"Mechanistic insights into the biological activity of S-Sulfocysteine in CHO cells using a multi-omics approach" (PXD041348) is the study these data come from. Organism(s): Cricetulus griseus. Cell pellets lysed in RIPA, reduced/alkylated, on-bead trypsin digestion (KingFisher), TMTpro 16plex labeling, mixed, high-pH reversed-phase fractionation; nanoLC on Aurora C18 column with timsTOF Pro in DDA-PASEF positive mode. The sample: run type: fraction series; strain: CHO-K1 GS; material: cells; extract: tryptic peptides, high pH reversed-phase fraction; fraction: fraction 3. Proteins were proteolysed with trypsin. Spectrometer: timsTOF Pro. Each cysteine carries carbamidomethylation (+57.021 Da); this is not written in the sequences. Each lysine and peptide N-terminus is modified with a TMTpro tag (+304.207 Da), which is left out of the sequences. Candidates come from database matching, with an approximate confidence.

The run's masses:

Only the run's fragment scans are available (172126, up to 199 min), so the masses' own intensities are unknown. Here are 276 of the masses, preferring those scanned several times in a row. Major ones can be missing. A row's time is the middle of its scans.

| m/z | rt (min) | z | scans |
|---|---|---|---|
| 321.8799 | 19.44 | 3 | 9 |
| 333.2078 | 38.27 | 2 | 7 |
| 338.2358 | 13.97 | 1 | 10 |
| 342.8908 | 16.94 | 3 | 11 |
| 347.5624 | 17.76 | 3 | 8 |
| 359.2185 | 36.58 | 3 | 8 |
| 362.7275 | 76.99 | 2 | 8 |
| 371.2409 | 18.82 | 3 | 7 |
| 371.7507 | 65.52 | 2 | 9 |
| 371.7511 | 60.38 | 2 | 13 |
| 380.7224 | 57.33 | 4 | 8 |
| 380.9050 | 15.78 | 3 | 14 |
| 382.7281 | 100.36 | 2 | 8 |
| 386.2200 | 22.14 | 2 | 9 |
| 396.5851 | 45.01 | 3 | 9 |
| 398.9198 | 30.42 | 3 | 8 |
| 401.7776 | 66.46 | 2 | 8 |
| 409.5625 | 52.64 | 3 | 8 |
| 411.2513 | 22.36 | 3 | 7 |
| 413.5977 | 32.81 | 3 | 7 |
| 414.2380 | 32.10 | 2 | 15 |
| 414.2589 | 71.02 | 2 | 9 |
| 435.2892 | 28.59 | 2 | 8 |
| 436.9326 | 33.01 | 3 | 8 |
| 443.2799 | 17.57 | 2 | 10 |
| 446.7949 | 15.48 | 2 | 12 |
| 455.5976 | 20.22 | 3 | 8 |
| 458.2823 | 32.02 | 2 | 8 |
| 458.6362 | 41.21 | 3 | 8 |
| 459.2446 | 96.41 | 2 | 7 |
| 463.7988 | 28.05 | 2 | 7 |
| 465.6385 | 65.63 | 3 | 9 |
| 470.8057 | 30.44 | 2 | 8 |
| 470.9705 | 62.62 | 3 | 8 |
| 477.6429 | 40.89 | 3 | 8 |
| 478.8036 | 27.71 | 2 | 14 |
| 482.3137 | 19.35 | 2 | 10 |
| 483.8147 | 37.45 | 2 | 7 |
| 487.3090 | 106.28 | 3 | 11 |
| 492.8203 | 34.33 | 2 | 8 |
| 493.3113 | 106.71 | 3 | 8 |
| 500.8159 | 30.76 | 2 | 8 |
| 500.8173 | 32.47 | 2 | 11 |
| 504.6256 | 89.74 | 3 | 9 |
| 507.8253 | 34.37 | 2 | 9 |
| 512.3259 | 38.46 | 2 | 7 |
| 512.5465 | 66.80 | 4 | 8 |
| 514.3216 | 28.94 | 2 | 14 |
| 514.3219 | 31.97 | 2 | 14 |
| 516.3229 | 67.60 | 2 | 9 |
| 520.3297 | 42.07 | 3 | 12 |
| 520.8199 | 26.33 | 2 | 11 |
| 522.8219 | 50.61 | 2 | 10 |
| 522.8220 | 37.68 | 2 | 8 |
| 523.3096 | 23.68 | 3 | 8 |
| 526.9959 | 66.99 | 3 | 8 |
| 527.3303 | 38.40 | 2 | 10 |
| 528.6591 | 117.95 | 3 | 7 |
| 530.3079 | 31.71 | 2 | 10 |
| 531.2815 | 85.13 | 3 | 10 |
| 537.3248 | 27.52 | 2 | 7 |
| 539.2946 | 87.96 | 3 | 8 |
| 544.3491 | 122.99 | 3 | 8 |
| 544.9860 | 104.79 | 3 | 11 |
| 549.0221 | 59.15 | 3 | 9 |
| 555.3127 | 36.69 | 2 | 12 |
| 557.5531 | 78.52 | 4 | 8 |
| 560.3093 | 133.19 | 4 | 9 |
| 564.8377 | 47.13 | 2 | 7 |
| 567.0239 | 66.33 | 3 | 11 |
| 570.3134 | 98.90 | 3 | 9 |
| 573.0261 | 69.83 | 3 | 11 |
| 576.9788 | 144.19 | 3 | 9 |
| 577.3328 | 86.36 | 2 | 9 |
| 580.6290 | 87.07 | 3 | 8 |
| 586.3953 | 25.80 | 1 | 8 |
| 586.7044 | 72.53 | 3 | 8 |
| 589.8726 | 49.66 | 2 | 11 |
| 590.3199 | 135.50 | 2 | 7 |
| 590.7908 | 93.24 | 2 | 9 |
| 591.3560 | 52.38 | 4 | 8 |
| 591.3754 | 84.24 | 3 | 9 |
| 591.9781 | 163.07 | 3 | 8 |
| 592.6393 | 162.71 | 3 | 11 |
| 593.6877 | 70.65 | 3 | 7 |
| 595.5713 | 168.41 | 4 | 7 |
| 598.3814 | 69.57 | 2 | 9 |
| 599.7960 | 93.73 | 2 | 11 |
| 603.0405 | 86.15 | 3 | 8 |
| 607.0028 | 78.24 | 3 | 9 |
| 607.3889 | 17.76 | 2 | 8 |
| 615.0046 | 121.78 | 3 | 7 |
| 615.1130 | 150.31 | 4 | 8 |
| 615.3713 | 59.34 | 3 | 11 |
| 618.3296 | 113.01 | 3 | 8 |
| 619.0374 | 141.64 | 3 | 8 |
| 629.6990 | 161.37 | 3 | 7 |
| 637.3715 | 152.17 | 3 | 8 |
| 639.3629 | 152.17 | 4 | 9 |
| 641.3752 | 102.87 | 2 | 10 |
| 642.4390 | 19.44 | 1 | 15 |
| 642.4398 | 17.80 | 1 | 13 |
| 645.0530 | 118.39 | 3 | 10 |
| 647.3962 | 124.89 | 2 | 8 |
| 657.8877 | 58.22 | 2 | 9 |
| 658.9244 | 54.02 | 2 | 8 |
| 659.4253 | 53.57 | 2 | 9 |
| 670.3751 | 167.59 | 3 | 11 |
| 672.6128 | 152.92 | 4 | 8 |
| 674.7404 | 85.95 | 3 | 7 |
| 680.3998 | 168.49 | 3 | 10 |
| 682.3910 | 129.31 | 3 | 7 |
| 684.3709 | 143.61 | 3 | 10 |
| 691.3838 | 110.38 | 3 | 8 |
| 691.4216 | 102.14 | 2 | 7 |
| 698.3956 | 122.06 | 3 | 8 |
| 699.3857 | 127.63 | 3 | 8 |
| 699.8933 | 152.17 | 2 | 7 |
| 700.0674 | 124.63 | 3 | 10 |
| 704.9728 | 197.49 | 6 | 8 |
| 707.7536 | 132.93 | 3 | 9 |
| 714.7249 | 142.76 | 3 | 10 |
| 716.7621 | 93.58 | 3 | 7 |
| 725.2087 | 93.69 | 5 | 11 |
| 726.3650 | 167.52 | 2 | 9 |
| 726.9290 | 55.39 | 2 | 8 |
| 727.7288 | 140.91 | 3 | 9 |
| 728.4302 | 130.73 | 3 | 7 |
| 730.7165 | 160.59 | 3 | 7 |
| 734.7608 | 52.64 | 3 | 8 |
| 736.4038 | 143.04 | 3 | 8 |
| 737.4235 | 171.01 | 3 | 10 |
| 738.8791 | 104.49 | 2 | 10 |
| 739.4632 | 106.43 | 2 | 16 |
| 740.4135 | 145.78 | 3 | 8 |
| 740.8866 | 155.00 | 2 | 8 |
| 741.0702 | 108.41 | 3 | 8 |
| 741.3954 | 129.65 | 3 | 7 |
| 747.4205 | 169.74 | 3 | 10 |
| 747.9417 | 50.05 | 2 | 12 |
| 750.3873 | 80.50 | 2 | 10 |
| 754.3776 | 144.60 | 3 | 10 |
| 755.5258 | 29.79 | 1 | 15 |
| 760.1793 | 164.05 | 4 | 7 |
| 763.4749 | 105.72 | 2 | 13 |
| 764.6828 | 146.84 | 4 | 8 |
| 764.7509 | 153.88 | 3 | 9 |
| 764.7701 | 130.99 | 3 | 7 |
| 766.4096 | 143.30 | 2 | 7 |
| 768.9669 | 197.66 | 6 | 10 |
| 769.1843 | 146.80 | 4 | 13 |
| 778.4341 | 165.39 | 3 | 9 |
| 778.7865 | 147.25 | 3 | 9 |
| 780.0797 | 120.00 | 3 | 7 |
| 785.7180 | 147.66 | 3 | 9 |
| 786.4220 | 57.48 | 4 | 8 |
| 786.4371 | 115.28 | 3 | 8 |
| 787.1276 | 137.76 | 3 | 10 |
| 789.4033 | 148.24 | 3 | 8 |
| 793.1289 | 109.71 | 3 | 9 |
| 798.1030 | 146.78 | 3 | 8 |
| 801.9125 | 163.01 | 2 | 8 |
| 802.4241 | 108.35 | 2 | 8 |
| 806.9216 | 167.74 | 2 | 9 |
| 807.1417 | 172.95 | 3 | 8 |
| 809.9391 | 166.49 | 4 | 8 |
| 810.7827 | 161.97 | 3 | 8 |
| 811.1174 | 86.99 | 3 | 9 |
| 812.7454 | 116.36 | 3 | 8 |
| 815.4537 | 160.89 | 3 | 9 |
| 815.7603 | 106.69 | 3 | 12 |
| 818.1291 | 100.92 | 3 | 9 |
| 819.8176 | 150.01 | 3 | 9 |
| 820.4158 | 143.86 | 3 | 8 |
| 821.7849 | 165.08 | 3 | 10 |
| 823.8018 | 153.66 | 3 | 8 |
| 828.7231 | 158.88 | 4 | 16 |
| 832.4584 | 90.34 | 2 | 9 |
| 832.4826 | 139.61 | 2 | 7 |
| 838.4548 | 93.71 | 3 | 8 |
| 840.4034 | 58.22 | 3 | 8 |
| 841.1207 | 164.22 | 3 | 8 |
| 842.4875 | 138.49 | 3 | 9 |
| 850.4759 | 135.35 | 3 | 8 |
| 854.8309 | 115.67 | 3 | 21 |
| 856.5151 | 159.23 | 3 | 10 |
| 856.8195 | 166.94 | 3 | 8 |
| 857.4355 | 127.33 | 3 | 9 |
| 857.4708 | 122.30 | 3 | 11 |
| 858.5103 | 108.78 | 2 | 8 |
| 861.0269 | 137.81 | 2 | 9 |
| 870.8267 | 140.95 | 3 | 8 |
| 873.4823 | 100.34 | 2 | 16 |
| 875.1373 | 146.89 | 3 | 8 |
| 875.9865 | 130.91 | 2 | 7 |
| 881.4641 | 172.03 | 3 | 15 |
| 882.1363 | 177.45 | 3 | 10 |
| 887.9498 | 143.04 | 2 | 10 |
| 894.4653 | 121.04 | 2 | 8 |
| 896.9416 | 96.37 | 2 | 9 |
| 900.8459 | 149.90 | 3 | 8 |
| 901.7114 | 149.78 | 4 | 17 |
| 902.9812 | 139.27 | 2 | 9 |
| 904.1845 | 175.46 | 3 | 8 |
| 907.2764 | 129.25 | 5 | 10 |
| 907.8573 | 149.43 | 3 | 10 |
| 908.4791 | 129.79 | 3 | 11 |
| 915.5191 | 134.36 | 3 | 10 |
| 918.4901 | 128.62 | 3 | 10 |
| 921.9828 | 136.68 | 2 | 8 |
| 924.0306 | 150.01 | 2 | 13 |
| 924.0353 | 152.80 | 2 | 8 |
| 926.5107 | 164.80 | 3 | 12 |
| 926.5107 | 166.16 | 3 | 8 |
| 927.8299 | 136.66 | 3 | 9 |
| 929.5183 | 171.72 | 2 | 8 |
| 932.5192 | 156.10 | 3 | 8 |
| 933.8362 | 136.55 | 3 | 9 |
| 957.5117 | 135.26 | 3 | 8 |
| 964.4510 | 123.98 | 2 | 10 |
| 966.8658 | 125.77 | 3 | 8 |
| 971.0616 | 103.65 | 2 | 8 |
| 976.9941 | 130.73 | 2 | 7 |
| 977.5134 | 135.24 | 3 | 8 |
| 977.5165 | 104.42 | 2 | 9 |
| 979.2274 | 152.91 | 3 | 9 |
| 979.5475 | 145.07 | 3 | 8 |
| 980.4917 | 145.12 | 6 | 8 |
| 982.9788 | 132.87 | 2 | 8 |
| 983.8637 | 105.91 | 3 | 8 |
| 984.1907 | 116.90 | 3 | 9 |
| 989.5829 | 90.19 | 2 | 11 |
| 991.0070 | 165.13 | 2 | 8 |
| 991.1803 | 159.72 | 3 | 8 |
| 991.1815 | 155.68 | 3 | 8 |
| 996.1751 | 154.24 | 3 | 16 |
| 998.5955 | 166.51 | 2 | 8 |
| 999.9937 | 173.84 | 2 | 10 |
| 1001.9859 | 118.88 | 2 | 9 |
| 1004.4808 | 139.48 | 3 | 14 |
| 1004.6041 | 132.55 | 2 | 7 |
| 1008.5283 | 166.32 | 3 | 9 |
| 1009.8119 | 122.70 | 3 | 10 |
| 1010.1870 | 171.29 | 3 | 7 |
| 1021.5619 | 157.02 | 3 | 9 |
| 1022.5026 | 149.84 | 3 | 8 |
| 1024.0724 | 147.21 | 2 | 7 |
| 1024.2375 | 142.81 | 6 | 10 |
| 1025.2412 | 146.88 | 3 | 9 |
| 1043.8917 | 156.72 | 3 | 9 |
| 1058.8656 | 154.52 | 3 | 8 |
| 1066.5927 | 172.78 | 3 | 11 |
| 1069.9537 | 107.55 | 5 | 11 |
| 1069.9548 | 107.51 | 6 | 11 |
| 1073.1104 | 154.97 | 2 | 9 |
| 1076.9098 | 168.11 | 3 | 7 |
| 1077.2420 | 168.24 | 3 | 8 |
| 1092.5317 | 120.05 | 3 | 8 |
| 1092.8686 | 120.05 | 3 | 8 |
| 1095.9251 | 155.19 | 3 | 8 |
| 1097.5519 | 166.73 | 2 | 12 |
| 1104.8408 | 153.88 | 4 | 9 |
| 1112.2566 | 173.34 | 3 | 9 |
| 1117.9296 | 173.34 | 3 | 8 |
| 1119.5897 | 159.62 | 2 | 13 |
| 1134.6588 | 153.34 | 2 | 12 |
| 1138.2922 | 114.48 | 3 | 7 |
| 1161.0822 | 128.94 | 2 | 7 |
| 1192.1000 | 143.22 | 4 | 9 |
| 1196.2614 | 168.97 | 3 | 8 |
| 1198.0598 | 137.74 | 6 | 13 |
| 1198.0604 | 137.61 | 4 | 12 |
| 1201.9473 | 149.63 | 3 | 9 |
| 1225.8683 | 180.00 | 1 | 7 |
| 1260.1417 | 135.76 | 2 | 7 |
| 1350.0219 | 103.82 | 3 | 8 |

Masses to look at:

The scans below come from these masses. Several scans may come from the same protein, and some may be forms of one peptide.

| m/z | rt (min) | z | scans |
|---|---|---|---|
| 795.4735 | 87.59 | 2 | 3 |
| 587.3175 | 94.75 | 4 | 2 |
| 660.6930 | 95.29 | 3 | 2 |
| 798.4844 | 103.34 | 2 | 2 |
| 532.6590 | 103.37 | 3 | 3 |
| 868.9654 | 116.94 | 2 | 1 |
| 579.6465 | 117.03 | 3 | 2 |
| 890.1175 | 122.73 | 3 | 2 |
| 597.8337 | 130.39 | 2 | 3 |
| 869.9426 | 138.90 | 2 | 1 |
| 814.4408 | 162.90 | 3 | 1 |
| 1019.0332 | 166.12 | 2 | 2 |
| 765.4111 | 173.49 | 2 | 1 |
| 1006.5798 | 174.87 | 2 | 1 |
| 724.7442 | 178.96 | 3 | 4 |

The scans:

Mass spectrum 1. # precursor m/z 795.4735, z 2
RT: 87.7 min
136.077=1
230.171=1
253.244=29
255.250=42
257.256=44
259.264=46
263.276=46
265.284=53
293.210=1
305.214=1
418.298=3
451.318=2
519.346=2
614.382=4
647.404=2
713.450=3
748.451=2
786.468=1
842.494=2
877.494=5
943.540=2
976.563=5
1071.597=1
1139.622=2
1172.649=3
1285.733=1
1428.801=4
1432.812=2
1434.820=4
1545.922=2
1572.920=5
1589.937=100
Annotation: 451.318 [y1]; 614.382 [y2]; 713.450 [y3]; 842.494 [y4]; 943.540 [y5]; 1071.597 [y6]; 1172.649 [y7]; 418.298 [b1]; 519.346 [b2]; 647.404 [b3]; 748.451 [b4]; 877.494 [b5]; 976.563 [b6]; 1139.622 [b7]; 786.468 [precursor-H2O++]; 1589.937 [precursor]; 136.077 [Imm-Y]; 305.214 [tag ion]
Call: LTQTEVYK
Probability: 0.90

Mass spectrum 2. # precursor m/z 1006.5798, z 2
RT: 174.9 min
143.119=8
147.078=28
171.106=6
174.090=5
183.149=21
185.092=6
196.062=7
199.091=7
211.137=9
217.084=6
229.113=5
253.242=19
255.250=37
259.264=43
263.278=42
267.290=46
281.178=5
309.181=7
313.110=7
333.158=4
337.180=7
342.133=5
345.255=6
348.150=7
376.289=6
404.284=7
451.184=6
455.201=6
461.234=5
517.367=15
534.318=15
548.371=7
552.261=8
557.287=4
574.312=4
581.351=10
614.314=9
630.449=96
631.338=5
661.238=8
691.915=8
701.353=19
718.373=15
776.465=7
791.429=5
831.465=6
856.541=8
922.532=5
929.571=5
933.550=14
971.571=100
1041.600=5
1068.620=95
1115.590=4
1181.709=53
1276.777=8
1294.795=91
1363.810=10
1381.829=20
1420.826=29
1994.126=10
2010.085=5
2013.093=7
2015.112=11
Annotation: 147.078 [y1]; 348.150 [y3]; 461.234 [y4]; 574.312 [y5]; 631.338 [y6]; 718.373 [y7]; 831.465 [y8]; 1041.600 [y10]; 404.284 [b1]; 517.367 [b2]; 630.449 [b3]; 856.541 [b5]; 971.571 [b6]; 1068.620 [b7]; 1181.709 [b8]; 1294.795 [b9]; 1381.829 [b10]; 217.084 [y2-NH3]; 557.287 [y5-NH3]; 614.314 [y6-NH3]; 701.353 [y7-NH3]; 1276.777 [b9-H2O]; 1363.810 [b10-H2O]; 1420.826 [b11-H2O]; 376.289 [a1]
Call: VLLPEDPLISGLLNSQ
Probability: 0.99

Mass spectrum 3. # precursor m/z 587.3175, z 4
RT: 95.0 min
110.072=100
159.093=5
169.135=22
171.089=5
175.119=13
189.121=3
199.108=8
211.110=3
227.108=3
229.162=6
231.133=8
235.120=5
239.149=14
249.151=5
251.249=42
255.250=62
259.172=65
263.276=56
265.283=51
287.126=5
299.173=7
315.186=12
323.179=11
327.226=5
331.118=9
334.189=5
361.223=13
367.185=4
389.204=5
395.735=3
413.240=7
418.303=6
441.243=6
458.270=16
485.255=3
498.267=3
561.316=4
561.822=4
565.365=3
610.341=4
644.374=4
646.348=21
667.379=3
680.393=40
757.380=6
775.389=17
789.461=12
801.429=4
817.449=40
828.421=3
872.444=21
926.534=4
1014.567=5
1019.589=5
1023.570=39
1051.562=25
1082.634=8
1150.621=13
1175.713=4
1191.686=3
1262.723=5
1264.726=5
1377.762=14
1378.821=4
Annotation: 175.119 [y1]; 361.223 [y3]; 458.270 [y4]; 646.348 [y6]; 775.389 [y7]; 872.444 [y8]; 485.255 [y9++]; 418.303 [b1]; 565.365 [b2]; 680.393 [b3]; 817.449 [b4]; 1051.562 [b6]; 1150.621 [b7]; 1377.762 [b9]; 441.243 [y4-NH3]; 757.380 [y7-H2O]; 789.461 [a4]; 1023.570 [a6]; 334.189 [PHV internal]; 561.316 [PHVLN internal]; 110.072 [Imm-H]
Call: LFDHPHVLNPPESTPVSR
Probability: 0.99

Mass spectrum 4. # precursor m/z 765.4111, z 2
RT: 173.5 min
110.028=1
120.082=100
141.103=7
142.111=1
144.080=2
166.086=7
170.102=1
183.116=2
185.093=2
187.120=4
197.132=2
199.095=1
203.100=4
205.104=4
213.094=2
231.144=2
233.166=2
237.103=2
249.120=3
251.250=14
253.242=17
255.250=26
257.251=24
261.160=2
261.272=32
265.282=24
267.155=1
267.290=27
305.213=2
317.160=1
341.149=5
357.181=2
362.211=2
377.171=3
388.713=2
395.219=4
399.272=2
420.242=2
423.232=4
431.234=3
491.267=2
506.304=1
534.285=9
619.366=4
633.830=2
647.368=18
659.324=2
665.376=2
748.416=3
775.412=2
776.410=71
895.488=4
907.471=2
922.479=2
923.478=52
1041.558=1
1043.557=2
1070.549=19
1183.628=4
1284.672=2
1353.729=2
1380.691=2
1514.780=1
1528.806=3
Annotation: 420.242 [b1]; 534.285 [b2]; 647.368 [b3]; 776.410 [b4]; 923.478 [b5]; 1070.549 [b6]; 1183.628 [b7]; 1284.672 [b8]; 619.366 [a3]; 748.416 [a4]; 895.488 [a5]; 233.166 [FL-CO internal]; 261.160 [FL internal]; 120.082 [Imm-F]; 305.213 [tag ion]
Call: DNLEFFLTNL
Probability: 0.99

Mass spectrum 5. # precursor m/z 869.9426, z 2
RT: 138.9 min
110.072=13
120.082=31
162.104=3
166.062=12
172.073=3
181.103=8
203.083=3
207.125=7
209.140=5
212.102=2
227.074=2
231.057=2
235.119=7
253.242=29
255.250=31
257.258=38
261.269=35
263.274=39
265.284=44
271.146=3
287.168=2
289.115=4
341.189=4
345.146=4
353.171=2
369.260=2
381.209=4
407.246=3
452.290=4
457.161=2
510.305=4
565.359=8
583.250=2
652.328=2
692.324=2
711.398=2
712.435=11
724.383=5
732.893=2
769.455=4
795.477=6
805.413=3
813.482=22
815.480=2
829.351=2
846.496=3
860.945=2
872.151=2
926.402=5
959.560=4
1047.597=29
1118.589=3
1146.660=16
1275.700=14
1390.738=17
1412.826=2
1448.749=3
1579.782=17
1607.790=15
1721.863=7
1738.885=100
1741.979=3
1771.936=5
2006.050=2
Annotation: 829.351 [y7]; 926.402 [y8]; 452.290 [b1]; 565.359 [b2]; 712.435 [b3]; 813.482 [b4]; 1047.597 [b6]; 1146.660 [b7]; 1275.700 [b8]; 1390.738 [b9]; 724.383 [b10++]; 1607.790 [b11]; 795.477 [b4-H2O]; 1579.782 [a11]; 860.945 [precursor-H2O++]; 1738.885 [precursor]; 110.072 [Imm-H]; 120.082 [Imm-F]
Call: FIFTPHVEDGCL
Probability: 0.99

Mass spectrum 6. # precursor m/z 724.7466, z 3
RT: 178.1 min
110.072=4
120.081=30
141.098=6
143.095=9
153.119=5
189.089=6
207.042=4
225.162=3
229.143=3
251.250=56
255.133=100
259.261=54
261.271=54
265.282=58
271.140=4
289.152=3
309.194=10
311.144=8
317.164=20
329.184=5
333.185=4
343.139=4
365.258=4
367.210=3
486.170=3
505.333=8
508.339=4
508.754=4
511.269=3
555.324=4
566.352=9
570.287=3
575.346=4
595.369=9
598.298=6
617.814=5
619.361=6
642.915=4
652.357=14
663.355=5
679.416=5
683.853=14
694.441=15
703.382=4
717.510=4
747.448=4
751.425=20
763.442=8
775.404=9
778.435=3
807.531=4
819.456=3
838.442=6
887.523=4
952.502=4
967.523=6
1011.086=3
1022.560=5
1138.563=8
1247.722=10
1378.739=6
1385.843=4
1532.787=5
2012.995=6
Annotation: 508.339 [y2]; 595.369 [y3]; 694.441 [y4]; 807.531 [y5]; 652.357 [b3]; 751.425 [b4]; 1138.563 [b8]; 120.081 [Imm-F]
Call: AFEVSENGNLIVSGK
Probability: 0.99

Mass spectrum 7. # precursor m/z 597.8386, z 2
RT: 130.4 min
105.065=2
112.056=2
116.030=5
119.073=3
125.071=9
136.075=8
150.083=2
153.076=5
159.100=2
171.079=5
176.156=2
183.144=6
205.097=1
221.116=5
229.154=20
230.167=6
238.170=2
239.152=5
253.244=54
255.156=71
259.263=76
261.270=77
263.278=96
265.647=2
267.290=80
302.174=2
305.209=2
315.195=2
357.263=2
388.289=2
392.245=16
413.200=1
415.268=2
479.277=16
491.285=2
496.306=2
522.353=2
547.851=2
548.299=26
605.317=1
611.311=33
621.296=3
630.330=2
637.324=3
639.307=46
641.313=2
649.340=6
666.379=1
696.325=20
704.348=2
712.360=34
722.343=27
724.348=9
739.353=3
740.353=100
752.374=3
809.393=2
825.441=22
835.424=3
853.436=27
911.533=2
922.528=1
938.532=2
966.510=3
Annotation: 229.154 [y2]; 392.245 [b1]; 479.277 [b2]; 639.307 [b3]; 740.353 [b4]; 853.436 [b5]; 621.296 [b3-H2O]; 722.343 [b4-H2O]; 835.424 [b5-H2O]; 611.311 [a3]; 712.360 [a4]; 825.441 [a5]
Call: SSCTIIPL
Probability: 0.98

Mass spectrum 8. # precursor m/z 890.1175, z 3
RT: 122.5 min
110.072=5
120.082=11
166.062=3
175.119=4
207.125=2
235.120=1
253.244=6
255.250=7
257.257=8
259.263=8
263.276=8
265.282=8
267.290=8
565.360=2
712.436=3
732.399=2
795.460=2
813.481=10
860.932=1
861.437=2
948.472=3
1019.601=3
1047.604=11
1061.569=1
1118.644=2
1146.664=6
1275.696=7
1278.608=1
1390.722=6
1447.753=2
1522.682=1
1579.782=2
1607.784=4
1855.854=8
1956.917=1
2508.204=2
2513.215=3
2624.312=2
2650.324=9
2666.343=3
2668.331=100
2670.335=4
Compared with scan 5, the neutral mass is about 929.46 Da heavier. The peaks in common include that scan's b2, b3, b4, b6, b7, b8, b9 and b11. Shifted by that mass: scan 5's y8 to 1855.854 (y16 here).
Annotation: 175.119 [y1]; 732.399 [y6]; 861.437 [y7]; 948.472 [y8]; 1061.569 [y9]; 1278.608 [y11]; 1522.682 [y13]; 1855.854 [y16]; 1956.917 [y17]; 565.360 [b2]; 712.436 [b3]; 813.481 [b4]; 1047.604 [b6]; 1146.664 [b7]; 1275.696 [b8]; 1390.722 [b9]; 1447.753 [b10]; 1607.784 [b11]; 860.932 [b12++]; 795.460 [b4-H2O]; 1019.601 [a6]; 1579.782 [a11]; 2668.331 [precursor]; 110.072 [Imm-H]; 120.082 [Imm-F]
Call: FIFTPHVEDGCLSENTTLQR
Probability: 0.99

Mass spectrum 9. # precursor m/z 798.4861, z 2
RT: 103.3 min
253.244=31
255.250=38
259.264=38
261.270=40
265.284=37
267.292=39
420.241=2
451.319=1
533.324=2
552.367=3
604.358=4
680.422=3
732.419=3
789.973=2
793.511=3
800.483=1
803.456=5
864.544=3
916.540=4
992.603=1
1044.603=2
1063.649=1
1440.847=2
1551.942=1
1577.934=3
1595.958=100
Annotation: 451.319 [y1]; 552.367 [y2]; 680.422 [y3]; 793.511 [y4]; 864.544 [y5]; 992.603 [y6]; 1063.649 [y7]; 420.241 [b1]; 533.324 [b2]; 604.358 [b3]; 732.419 [b4]; 803.456 [b5]; 916.540 [b6]; 1044.603 [b7]; 789.973 [precursor-NH3++]; 1595.958 [precursor]
Call: DLAQALQTK
Probability: 0.90

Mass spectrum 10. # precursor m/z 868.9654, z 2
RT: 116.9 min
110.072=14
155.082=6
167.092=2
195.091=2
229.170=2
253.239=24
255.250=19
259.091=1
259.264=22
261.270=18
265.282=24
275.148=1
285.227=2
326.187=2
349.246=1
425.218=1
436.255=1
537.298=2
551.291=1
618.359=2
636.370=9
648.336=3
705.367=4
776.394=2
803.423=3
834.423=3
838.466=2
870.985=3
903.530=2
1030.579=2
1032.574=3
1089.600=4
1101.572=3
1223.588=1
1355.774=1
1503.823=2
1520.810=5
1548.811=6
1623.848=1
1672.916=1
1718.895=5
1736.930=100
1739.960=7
Annotation: 326.187 [y3]; 551.291 [y5]; 648.336 [y6]; 705.367 [y7]; 834.423 [y8]; 1101.572 [y11]; 436.255 [b1]; 537.298 [b2]; 636.370 [b3]; 903.530 [b6]; 1032.574 [b7]; 1089.600 [b8]; 1548.811 [b12]; 803.423 [b13++]; 618.359 [b3-H2O]; 1736.930 [precursor]; 110.072 [Imm-H]
Call: MTVPGLEGPPQHGL
Probability: 0.99

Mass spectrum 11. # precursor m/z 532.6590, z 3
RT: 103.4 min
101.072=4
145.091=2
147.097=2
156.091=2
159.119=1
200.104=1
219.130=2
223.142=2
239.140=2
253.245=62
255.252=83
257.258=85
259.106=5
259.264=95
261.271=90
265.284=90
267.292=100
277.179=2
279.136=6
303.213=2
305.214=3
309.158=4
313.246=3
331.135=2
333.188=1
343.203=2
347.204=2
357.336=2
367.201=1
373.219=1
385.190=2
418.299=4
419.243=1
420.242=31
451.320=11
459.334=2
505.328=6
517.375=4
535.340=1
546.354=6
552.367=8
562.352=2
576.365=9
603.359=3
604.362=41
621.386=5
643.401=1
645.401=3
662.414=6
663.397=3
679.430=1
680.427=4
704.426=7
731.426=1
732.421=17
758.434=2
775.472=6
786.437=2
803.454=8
Same neutral mass as scan 9, at another charge and at about the same time. Recurring here: scan 9's b1, b3, b4, b5, y1, y2 and y3.
Annotation: 451.320 [y1]; 552.367 [y2]; 680.427 [y3]; 420.242 [b1]; 604.362 [b3]; 732.421 [b4]; 803.454 [b5]; 535.340 [y2-NH3]; 662.414 [y3-H2O]; 663.397 [y3-NH3]; 786.437 [b5-NH3]; 505.328 [a2]; 576.365 [a3]; 704.426 [a4]; 101.072 [Imm-Q]; 305.214 [tag ion]
Call: DLAQALQTK
Probability: 0.99

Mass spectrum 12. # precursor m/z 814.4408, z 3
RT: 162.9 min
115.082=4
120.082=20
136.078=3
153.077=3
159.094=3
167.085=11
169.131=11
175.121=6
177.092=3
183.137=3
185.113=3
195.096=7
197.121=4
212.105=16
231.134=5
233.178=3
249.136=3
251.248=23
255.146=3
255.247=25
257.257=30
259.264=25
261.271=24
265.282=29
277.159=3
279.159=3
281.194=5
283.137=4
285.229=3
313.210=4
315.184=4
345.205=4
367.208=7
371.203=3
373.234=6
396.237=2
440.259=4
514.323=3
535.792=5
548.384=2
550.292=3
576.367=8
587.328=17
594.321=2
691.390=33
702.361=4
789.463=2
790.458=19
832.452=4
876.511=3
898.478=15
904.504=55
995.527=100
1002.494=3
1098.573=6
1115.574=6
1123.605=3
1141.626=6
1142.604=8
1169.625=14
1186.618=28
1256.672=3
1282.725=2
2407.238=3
Annotation: 175.121 [y1]; 440.259 [y4]; 587.328 [y5]; 702.361 [y6]; 898.478 [y8]; 995.527 [y9]; 1142.604 [y10]; 576.367 [b3]; 691.390 [b4]; 790.458 [b5]; 904.504 [b6]; 1186.618 [b9]; 255.146 [y2-NH3]; 1098.573 [b8-NH3]; 1169.625 [b9-NH3]; 876.511 [a6]; 283.137 [PNA internal]; 120.082 [Imm-F]
Call: TGIDVNPNALFPPVDFPAPR
Probability: 0.99

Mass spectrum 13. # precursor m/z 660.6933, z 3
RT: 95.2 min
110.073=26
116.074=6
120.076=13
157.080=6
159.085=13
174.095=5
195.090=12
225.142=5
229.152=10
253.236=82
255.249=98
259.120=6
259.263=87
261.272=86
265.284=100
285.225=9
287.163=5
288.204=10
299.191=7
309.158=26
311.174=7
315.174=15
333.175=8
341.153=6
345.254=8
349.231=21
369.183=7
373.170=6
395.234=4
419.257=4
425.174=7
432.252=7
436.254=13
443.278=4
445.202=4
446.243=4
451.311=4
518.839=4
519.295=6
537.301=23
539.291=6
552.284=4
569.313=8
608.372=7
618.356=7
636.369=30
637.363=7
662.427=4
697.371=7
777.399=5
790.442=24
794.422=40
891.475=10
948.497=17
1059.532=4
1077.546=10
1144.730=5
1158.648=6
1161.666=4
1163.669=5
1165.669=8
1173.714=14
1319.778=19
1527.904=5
Relative to scan 10, the neutral mass is about 243.14 Da heavier. Recurring here: that scan's b1, b2 and b3. Shifted by that mass: scan 10's y5 to 794.422 (y7 here), y6 to 891.475 (y8 here), y7 to 948.497 (y9 here), y8 to 1077.546 (y10 here).
Annotation: 432.252 [y4]; 569.313 [y5]; 697.371 [y6]; 794.422 [y7]; 891.475 [y8]; 446.243 [y8++]; 948.497 [y9]; 1077.546 [y10]; 436.254 [b1]; 537.301 [b2]; 636.369 [b3]; 790.442 [b5]; 552.284 [y5-NH3]; 777.399 [y7-NH3]; 1059.532 [y10-H2O]; 519.295 [b2-H2O]; 618.356 [b3-H2O]; 608.372 [a3]; 110.073 [Imm-H]
Call: MTVPGLEGPPQHGLSR
Probability: 0.99

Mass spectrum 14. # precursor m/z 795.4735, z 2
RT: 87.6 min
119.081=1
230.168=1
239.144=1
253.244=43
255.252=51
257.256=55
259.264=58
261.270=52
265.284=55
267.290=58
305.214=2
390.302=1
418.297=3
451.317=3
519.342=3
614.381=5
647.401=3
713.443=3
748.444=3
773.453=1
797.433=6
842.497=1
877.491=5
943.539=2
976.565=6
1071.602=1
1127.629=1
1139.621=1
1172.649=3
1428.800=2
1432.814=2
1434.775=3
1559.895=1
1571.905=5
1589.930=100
Same precursor as scan 1 and at about the same time. The peaks in common include that scan's b7, y1, y2, y3, y4, y5, y6 and y7.
Annotation: 451.317 [y1]; 614.381 [y2]; 713.443 [y3]; 842.497 [y4]; 943.539 [y5]; 1071.602 [y6]; 1172.649 [y7]; 418.297 [b1]; 519.342 [b2]; 647.401 [b3]; 748.444 [b4]; 877.491 [b5]; 976.565 [b6]; 1139.621 [b7]; 390.302 [a1]; 1589.930 [precursor]; 305.214 [tag ion]
Call: LTQTEVYK
Probability: 0.90

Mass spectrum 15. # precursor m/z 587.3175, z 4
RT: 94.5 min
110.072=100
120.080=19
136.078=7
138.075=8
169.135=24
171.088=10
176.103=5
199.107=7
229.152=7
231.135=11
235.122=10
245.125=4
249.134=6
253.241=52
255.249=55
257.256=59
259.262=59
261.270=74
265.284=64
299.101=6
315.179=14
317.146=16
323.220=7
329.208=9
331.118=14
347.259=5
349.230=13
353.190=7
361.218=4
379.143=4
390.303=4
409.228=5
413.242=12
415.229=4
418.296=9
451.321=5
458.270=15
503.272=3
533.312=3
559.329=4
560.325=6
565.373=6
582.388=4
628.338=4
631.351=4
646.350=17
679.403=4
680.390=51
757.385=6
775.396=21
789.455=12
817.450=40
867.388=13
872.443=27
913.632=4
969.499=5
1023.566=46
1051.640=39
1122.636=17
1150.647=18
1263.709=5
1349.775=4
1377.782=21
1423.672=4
The same precursor as scan 3 and at about the same time. Shared peaks include that scan's b2, b3, b4, y3, y4, y6, y7 and y8.
Annotation: 361.218 [y3]; 458.270 [y4]; 646.350 [y6]; 775.396 [y7]; 872.443 [y8]; 969.499 [y9]; 418.296 [b1]; 565.373 [b2]; 680.390 [b3]; 817.450 [b4]; 409.228 [b4++]; 1263.709 [b8]; 245.125 [y2-NH3]; 628.338 [y6-H2O]; 757.385 [y7-H2O]; 390.303 [a1]; 789.455 [a4]; 110.072 [Imm-H]; 120.080 [Imm-F]
Call: LFDHPHVLNPPESTPVSR
Probability: 0.99

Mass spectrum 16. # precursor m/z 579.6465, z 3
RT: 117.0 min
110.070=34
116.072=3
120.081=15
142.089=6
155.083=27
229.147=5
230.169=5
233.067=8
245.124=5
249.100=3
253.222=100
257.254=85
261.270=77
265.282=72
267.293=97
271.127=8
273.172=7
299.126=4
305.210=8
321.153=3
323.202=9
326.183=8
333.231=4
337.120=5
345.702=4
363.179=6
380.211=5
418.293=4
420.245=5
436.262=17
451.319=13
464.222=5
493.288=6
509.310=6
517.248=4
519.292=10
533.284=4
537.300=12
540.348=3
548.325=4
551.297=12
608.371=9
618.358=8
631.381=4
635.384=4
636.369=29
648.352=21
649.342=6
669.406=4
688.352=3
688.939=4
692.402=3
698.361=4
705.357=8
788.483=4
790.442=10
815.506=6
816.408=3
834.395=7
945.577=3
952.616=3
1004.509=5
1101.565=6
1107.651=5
The same neutral mass as scan 10, in a different charge state and at about the same time. Recurring here: scan 10's b1, b2, b3, y3, y5, y7 and y11.
Annotation: 326.183 [y3]; 551.297 [y5]; 648.352 [y6]; 705.357 [y7]; 834.395 [y8]; 1004.509 [y10]; 1101.565 [y11]; 436.262 [b1]; 537.300 [b2]; 636.369 [b3]; 790.442 [b5]; 688.352 [y7-NH3]; 816.408 [y8-H2O]; 519.292 [b2-H2O]; 618.358 [b3-H2O]; 509.310 [a2]; 608.371 [a3]; 363.179 [PQH internal]; 517.248 [PPQHG internal]; 110.070 [Imm-H]
Call: MTVPGLEGPPQHGL
Probability: 0.99

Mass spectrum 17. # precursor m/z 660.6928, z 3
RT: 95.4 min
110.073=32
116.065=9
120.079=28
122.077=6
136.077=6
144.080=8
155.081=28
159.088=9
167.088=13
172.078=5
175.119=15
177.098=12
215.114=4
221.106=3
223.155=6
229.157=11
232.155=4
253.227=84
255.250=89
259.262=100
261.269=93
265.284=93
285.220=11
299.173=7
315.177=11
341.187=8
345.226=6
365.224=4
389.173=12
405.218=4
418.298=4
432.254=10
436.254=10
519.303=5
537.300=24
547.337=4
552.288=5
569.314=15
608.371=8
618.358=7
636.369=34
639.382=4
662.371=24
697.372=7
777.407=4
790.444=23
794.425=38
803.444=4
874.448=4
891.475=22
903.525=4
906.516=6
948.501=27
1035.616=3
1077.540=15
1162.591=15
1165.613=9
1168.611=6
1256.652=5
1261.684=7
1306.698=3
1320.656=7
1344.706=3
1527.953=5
The same precursor as scan 13 and at about the same time. Recurring here: that scan's b5, y4, y5, y6, y7, y8, y9 and y10.
Annotation: 175.119 [y1]; 432.254 [y4]; 569.314 [y5]; 697.372 [y6]; 794.425 [y7]; 891.475 [y8]; 948.501 [y9]; 1077.540 [y10]; 1344.706 [y13]; 436.254 [b1]; 537.300 [b2]; 636.369 [b3]; 790.444 [b5]; 903.525 [b6]; 552.288 [y5-NH3]; 874.448 [y8-NH3]; 618.358 [b3-H2O]; 608.371 [a3]; 110.073 [Imm-H]
Call: MTVPGLEGPPQHGLSR
Probability: 0.99

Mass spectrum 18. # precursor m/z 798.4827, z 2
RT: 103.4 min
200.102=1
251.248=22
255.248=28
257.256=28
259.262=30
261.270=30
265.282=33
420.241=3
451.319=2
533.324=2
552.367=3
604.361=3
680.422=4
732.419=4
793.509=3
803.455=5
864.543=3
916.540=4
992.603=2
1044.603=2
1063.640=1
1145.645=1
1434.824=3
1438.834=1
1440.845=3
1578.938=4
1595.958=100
Same neutral mass as scan 11, in a different charge state and at about the same time. Recurring here: scan 11's b1, b3, b4, b5, y1, y2 and y3.
Annotation: 451.319 [y1]; 552.367 [y2]; 680.422 [y3]; 793.509 [y4]; 864.543 [y5]; 992.603 [y6]; 1063.640 [y7]; 420.241 [b1]; 533.324 [b2]; 604.361 [b3]; 732.419 [b4]; 803.455 [b5]; 916.540 [b6]; 1044.603 [b7]; 1145.645 [b8]; 1595.958 [precursor]
Call: DLAQALQTK
Probability: 0.90

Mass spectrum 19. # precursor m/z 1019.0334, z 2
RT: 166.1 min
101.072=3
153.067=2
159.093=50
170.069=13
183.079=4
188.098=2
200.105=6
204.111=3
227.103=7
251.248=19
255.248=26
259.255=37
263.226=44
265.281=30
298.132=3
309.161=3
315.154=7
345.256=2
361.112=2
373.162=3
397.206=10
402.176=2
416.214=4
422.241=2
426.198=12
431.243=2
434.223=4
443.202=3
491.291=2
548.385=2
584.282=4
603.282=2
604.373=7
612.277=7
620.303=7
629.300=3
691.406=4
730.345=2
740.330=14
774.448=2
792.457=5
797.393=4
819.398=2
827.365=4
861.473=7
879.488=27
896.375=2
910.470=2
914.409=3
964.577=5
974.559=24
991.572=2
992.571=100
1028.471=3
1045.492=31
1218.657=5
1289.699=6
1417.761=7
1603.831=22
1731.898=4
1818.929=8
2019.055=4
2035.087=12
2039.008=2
Annotation: 434.223 [y4]; 620.303 [y5]; 819.398 [y7]; 1045.492 [y9]; 491.291 [b1]; 604.373 [b2]; 691.406 [b3]; 792.457 [b4]; 879.488 [b5]; 992.571 [b6]; 1218.657 [b8]; 1289.699 [b9]; 1417.761 [b10]; 1603.831 [b11]; 1731.898 [b12]; 1818.929 [b13]; 416.214 [y4-H2O]; 730.345 [y6-H2O]; 1028.471 [y9-NH3]; 774.448 [b4-H2O]; 861.473 [b5-H2O]; 974.559 [b6-H2O]; 964.577 [a6]; 227.103 [PE internal]; 402.176 [WQS internal]; 426.198 [PEAQ internal]; 443.202 [QWQ internal]; 612.277 [PEAQW internal]; 740.330 [PEAQWQ internal]; 101.072 [Imm-Q]; 159.093 [Imm-W]
Call: WLSTSIPEAQWQSSL
Probability: 0.99

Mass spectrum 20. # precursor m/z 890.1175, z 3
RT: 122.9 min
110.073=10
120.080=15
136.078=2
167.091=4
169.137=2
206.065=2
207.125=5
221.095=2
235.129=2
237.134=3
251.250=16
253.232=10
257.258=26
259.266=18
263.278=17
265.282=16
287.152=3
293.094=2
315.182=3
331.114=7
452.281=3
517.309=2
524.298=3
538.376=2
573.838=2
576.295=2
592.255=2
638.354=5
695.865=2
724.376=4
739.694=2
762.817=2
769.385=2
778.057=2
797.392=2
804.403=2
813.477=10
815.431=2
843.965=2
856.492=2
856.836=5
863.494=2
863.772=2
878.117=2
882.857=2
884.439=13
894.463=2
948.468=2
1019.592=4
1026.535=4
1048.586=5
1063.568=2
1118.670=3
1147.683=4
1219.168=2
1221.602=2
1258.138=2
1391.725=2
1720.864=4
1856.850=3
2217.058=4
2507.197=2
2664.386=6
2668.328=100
Relative to scan 5, the neutral mass is about 929.46 Da heavier. The peaks in common include scan 5's b1, b4 and b10++.
Annotation: 517.309 [y4]; 948.468 [y8]; 1221.602 [y10]; 2217.058 [y19]; 739.694 [y19+++]; 452.281 [b1]; 813.477 [b4]; 524.298 [b6++]; 573.838 [b7++]; 638.354 [b8++]; 695.865 [b9++]; 724.376 [b10++]; 804.403 [b11++]; 1720.864 [b12]; 884.439 [precursor-NH3+++]; 2668.328 [precursor]; 110.073 [Imm-H]; 120.080 [Imm-F]
Call: FIFTPHVEDGCLSENTTLQR
Probability: 0.99

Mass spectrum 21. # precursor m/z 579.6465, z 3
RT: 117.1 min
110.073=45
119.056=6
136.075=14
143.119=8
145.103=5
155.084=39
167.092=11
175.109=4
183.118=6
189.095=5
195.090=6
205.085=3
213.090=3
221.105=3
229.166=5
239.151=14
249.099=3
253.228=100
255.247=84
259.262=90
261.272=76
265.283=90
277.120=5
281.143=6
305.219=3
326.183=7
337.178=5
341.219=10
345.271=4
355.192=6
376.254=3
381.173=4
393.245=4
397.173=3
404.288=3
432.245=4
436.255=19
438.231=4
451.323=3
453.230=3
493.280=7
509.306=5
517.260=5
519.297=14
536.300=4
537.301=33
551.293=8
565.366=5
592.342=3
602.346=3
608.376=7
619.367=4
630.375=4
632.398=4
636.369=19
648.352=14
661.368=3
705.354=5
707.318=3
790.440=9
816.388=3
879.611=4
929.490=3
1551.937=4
Same precursor as scan 16 and at about the same time. The peaks in common include that scan's b1, b2, b3, b5, y3, y5, y6 and y7.
Annotation: 326.183 [y3]; 551.293 [y5]; 648.352 [y6]; 705.354 [y7]; 436.255 [b1]; 537.301 [b2]; 636.369 [b3]; 790.440 [b5]; 816.388 [y8-H2O]; 929.490 [y9-H2O]; 519.297 [b2-H2O]; 509.306 [a2]; 608.376 [a3]; 381.173 [EGPP internal]; 110.073 [Imm-H]
Call: MTVPGLEGPPQHGL
Probability: 0.99

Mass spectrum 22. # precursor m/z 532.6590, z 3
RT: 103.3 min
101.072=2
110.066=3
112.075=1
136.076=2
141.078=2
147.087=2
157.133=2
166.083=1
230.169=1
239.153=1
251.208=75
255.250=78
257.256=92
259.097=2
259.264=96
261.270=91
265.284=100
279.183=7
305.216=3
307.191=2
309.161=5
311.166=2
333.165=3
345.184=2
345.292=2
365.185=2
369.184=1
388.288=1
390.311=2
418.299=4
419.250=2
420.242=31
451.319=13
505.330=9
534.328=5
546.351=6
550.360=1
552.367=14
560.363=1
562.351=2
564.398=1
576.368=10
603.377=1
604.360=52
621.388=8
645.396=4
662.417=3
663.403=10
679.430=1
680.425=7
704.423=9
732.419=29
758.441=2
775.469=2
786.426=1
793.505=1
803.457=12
The same precursor as scan 11 and at about the same time. Recurring here: that scan's b1, b3, b4, b5, y1, y2 and y3.
Annotation: 451.319 [y1]; 552.367 [y2]; 680.425 [y3]; 793.505 [y4]; 420.242 [b1]; 604.360 [b3]; 732.419 [b4]; 803.457 [b5]; 662.417 [y3-H2O]; 663.403 [y3-NH3]; 786.426 [b5-NH3]; 505.330 [a2]; 576.368 [a3]; 704.423 [a4]; 101.072 [Imm-Q]; 305.216 [tag ion]
Call: DLAQALQTK
Probability: 0.99

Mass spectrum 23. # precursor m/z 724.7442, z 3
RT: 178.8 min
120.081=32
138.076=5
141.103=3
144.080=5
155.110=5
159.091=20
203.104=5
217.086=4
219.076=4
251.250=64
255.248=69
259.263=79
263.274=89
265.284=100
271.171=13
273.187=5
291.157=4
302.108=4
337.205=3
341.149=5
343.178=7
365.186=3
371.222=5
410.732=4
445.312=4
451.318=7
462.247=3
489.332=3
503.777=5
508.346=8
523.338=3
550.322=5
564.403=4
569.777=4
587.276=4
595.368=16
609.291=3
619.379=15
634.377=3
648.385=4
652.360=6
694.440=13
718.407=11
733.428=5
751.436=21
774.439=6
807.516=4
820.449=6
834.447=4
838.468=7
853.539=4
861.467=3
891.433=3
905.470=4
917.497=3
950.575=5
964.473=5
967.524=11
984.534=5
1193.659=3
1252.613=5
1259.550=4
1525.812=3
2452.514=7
Same precursor as scan 6. Shared peaks include that scan's b3, b4, y2, y3, y4 and y5.
Annotation: 451.318 [y1]; 508.346 [y2]; 595.368 [y3]; 694.440 [y4]; 807.516 [y5]; 652.360 [b3]; 751.436 [b4]; 838.468 [b5]; 967.524 [b6]; 1252.613 [b9]; 733.428 [b4-H2O]; 820.449 [b5-H2O]; 120.081 [Imm-F]
Call: AFEVSENGNLIVSGK
Probability: 0.99

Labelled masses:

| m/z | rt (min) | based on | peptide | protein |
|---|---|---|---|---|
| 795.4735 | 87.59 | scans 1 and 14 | LTQTEVYK | Fasn |
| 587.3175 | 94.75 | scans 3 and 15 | LFDHPHVLNPPESTPVSR | Fasn |
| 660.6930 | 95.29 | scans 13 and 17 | MTVPGLEGPPQHGLSR | Fasn |
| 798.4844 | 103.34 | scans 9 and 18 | DLAQALQTK | Fasn |
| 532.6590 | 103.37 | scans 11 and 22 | DLAQALQTK | Fasn |
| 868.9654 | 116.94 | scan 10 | MTVPGLEGPPQHGL | Fasn |
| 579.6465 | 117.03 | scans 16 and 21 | MTVPGLEGPPQHGL | Fasn |
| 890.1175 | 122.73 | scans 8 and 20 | FIFTPHVEDGCLSENTTLQR | Fasn |
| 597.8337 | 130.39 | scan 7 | SSCTIIPL | Fasn |
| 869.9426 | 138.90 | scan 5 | FIFTPHVEDGCL | Fasn |
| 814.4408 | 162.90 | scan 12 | TGIDVNPNALFPPVDFPAPR | Fasn |
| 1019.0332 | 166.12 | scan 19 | WLSTSIPEAQWQSSL | Fasn |
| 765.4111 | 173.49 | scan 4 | DNLEFFLTNL | Fasn |
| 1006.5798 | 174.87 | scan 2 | VLLPEDPLISGLLNSQ | Fasn |
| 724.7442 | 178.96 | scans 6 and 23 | AFEVSENGNLIVSGK | Fasn |

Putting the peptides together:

- Scans 1, 2, 3, 4, 5, 6, 7, 8, 9, 10, 11, 12, 13, 14, 15, 16, 17, 18, 19, 20, 21, 22 and 23: 13 peptides of Fatty acid synthase (Fasn, G3GXD7). These scans cover residues 712-726, 777-784, 791-800, 806-825, 943-957, 968-993, 1118-1137, 1144-1152, 1160-1175 and 1202-1217 of its 2503 residues.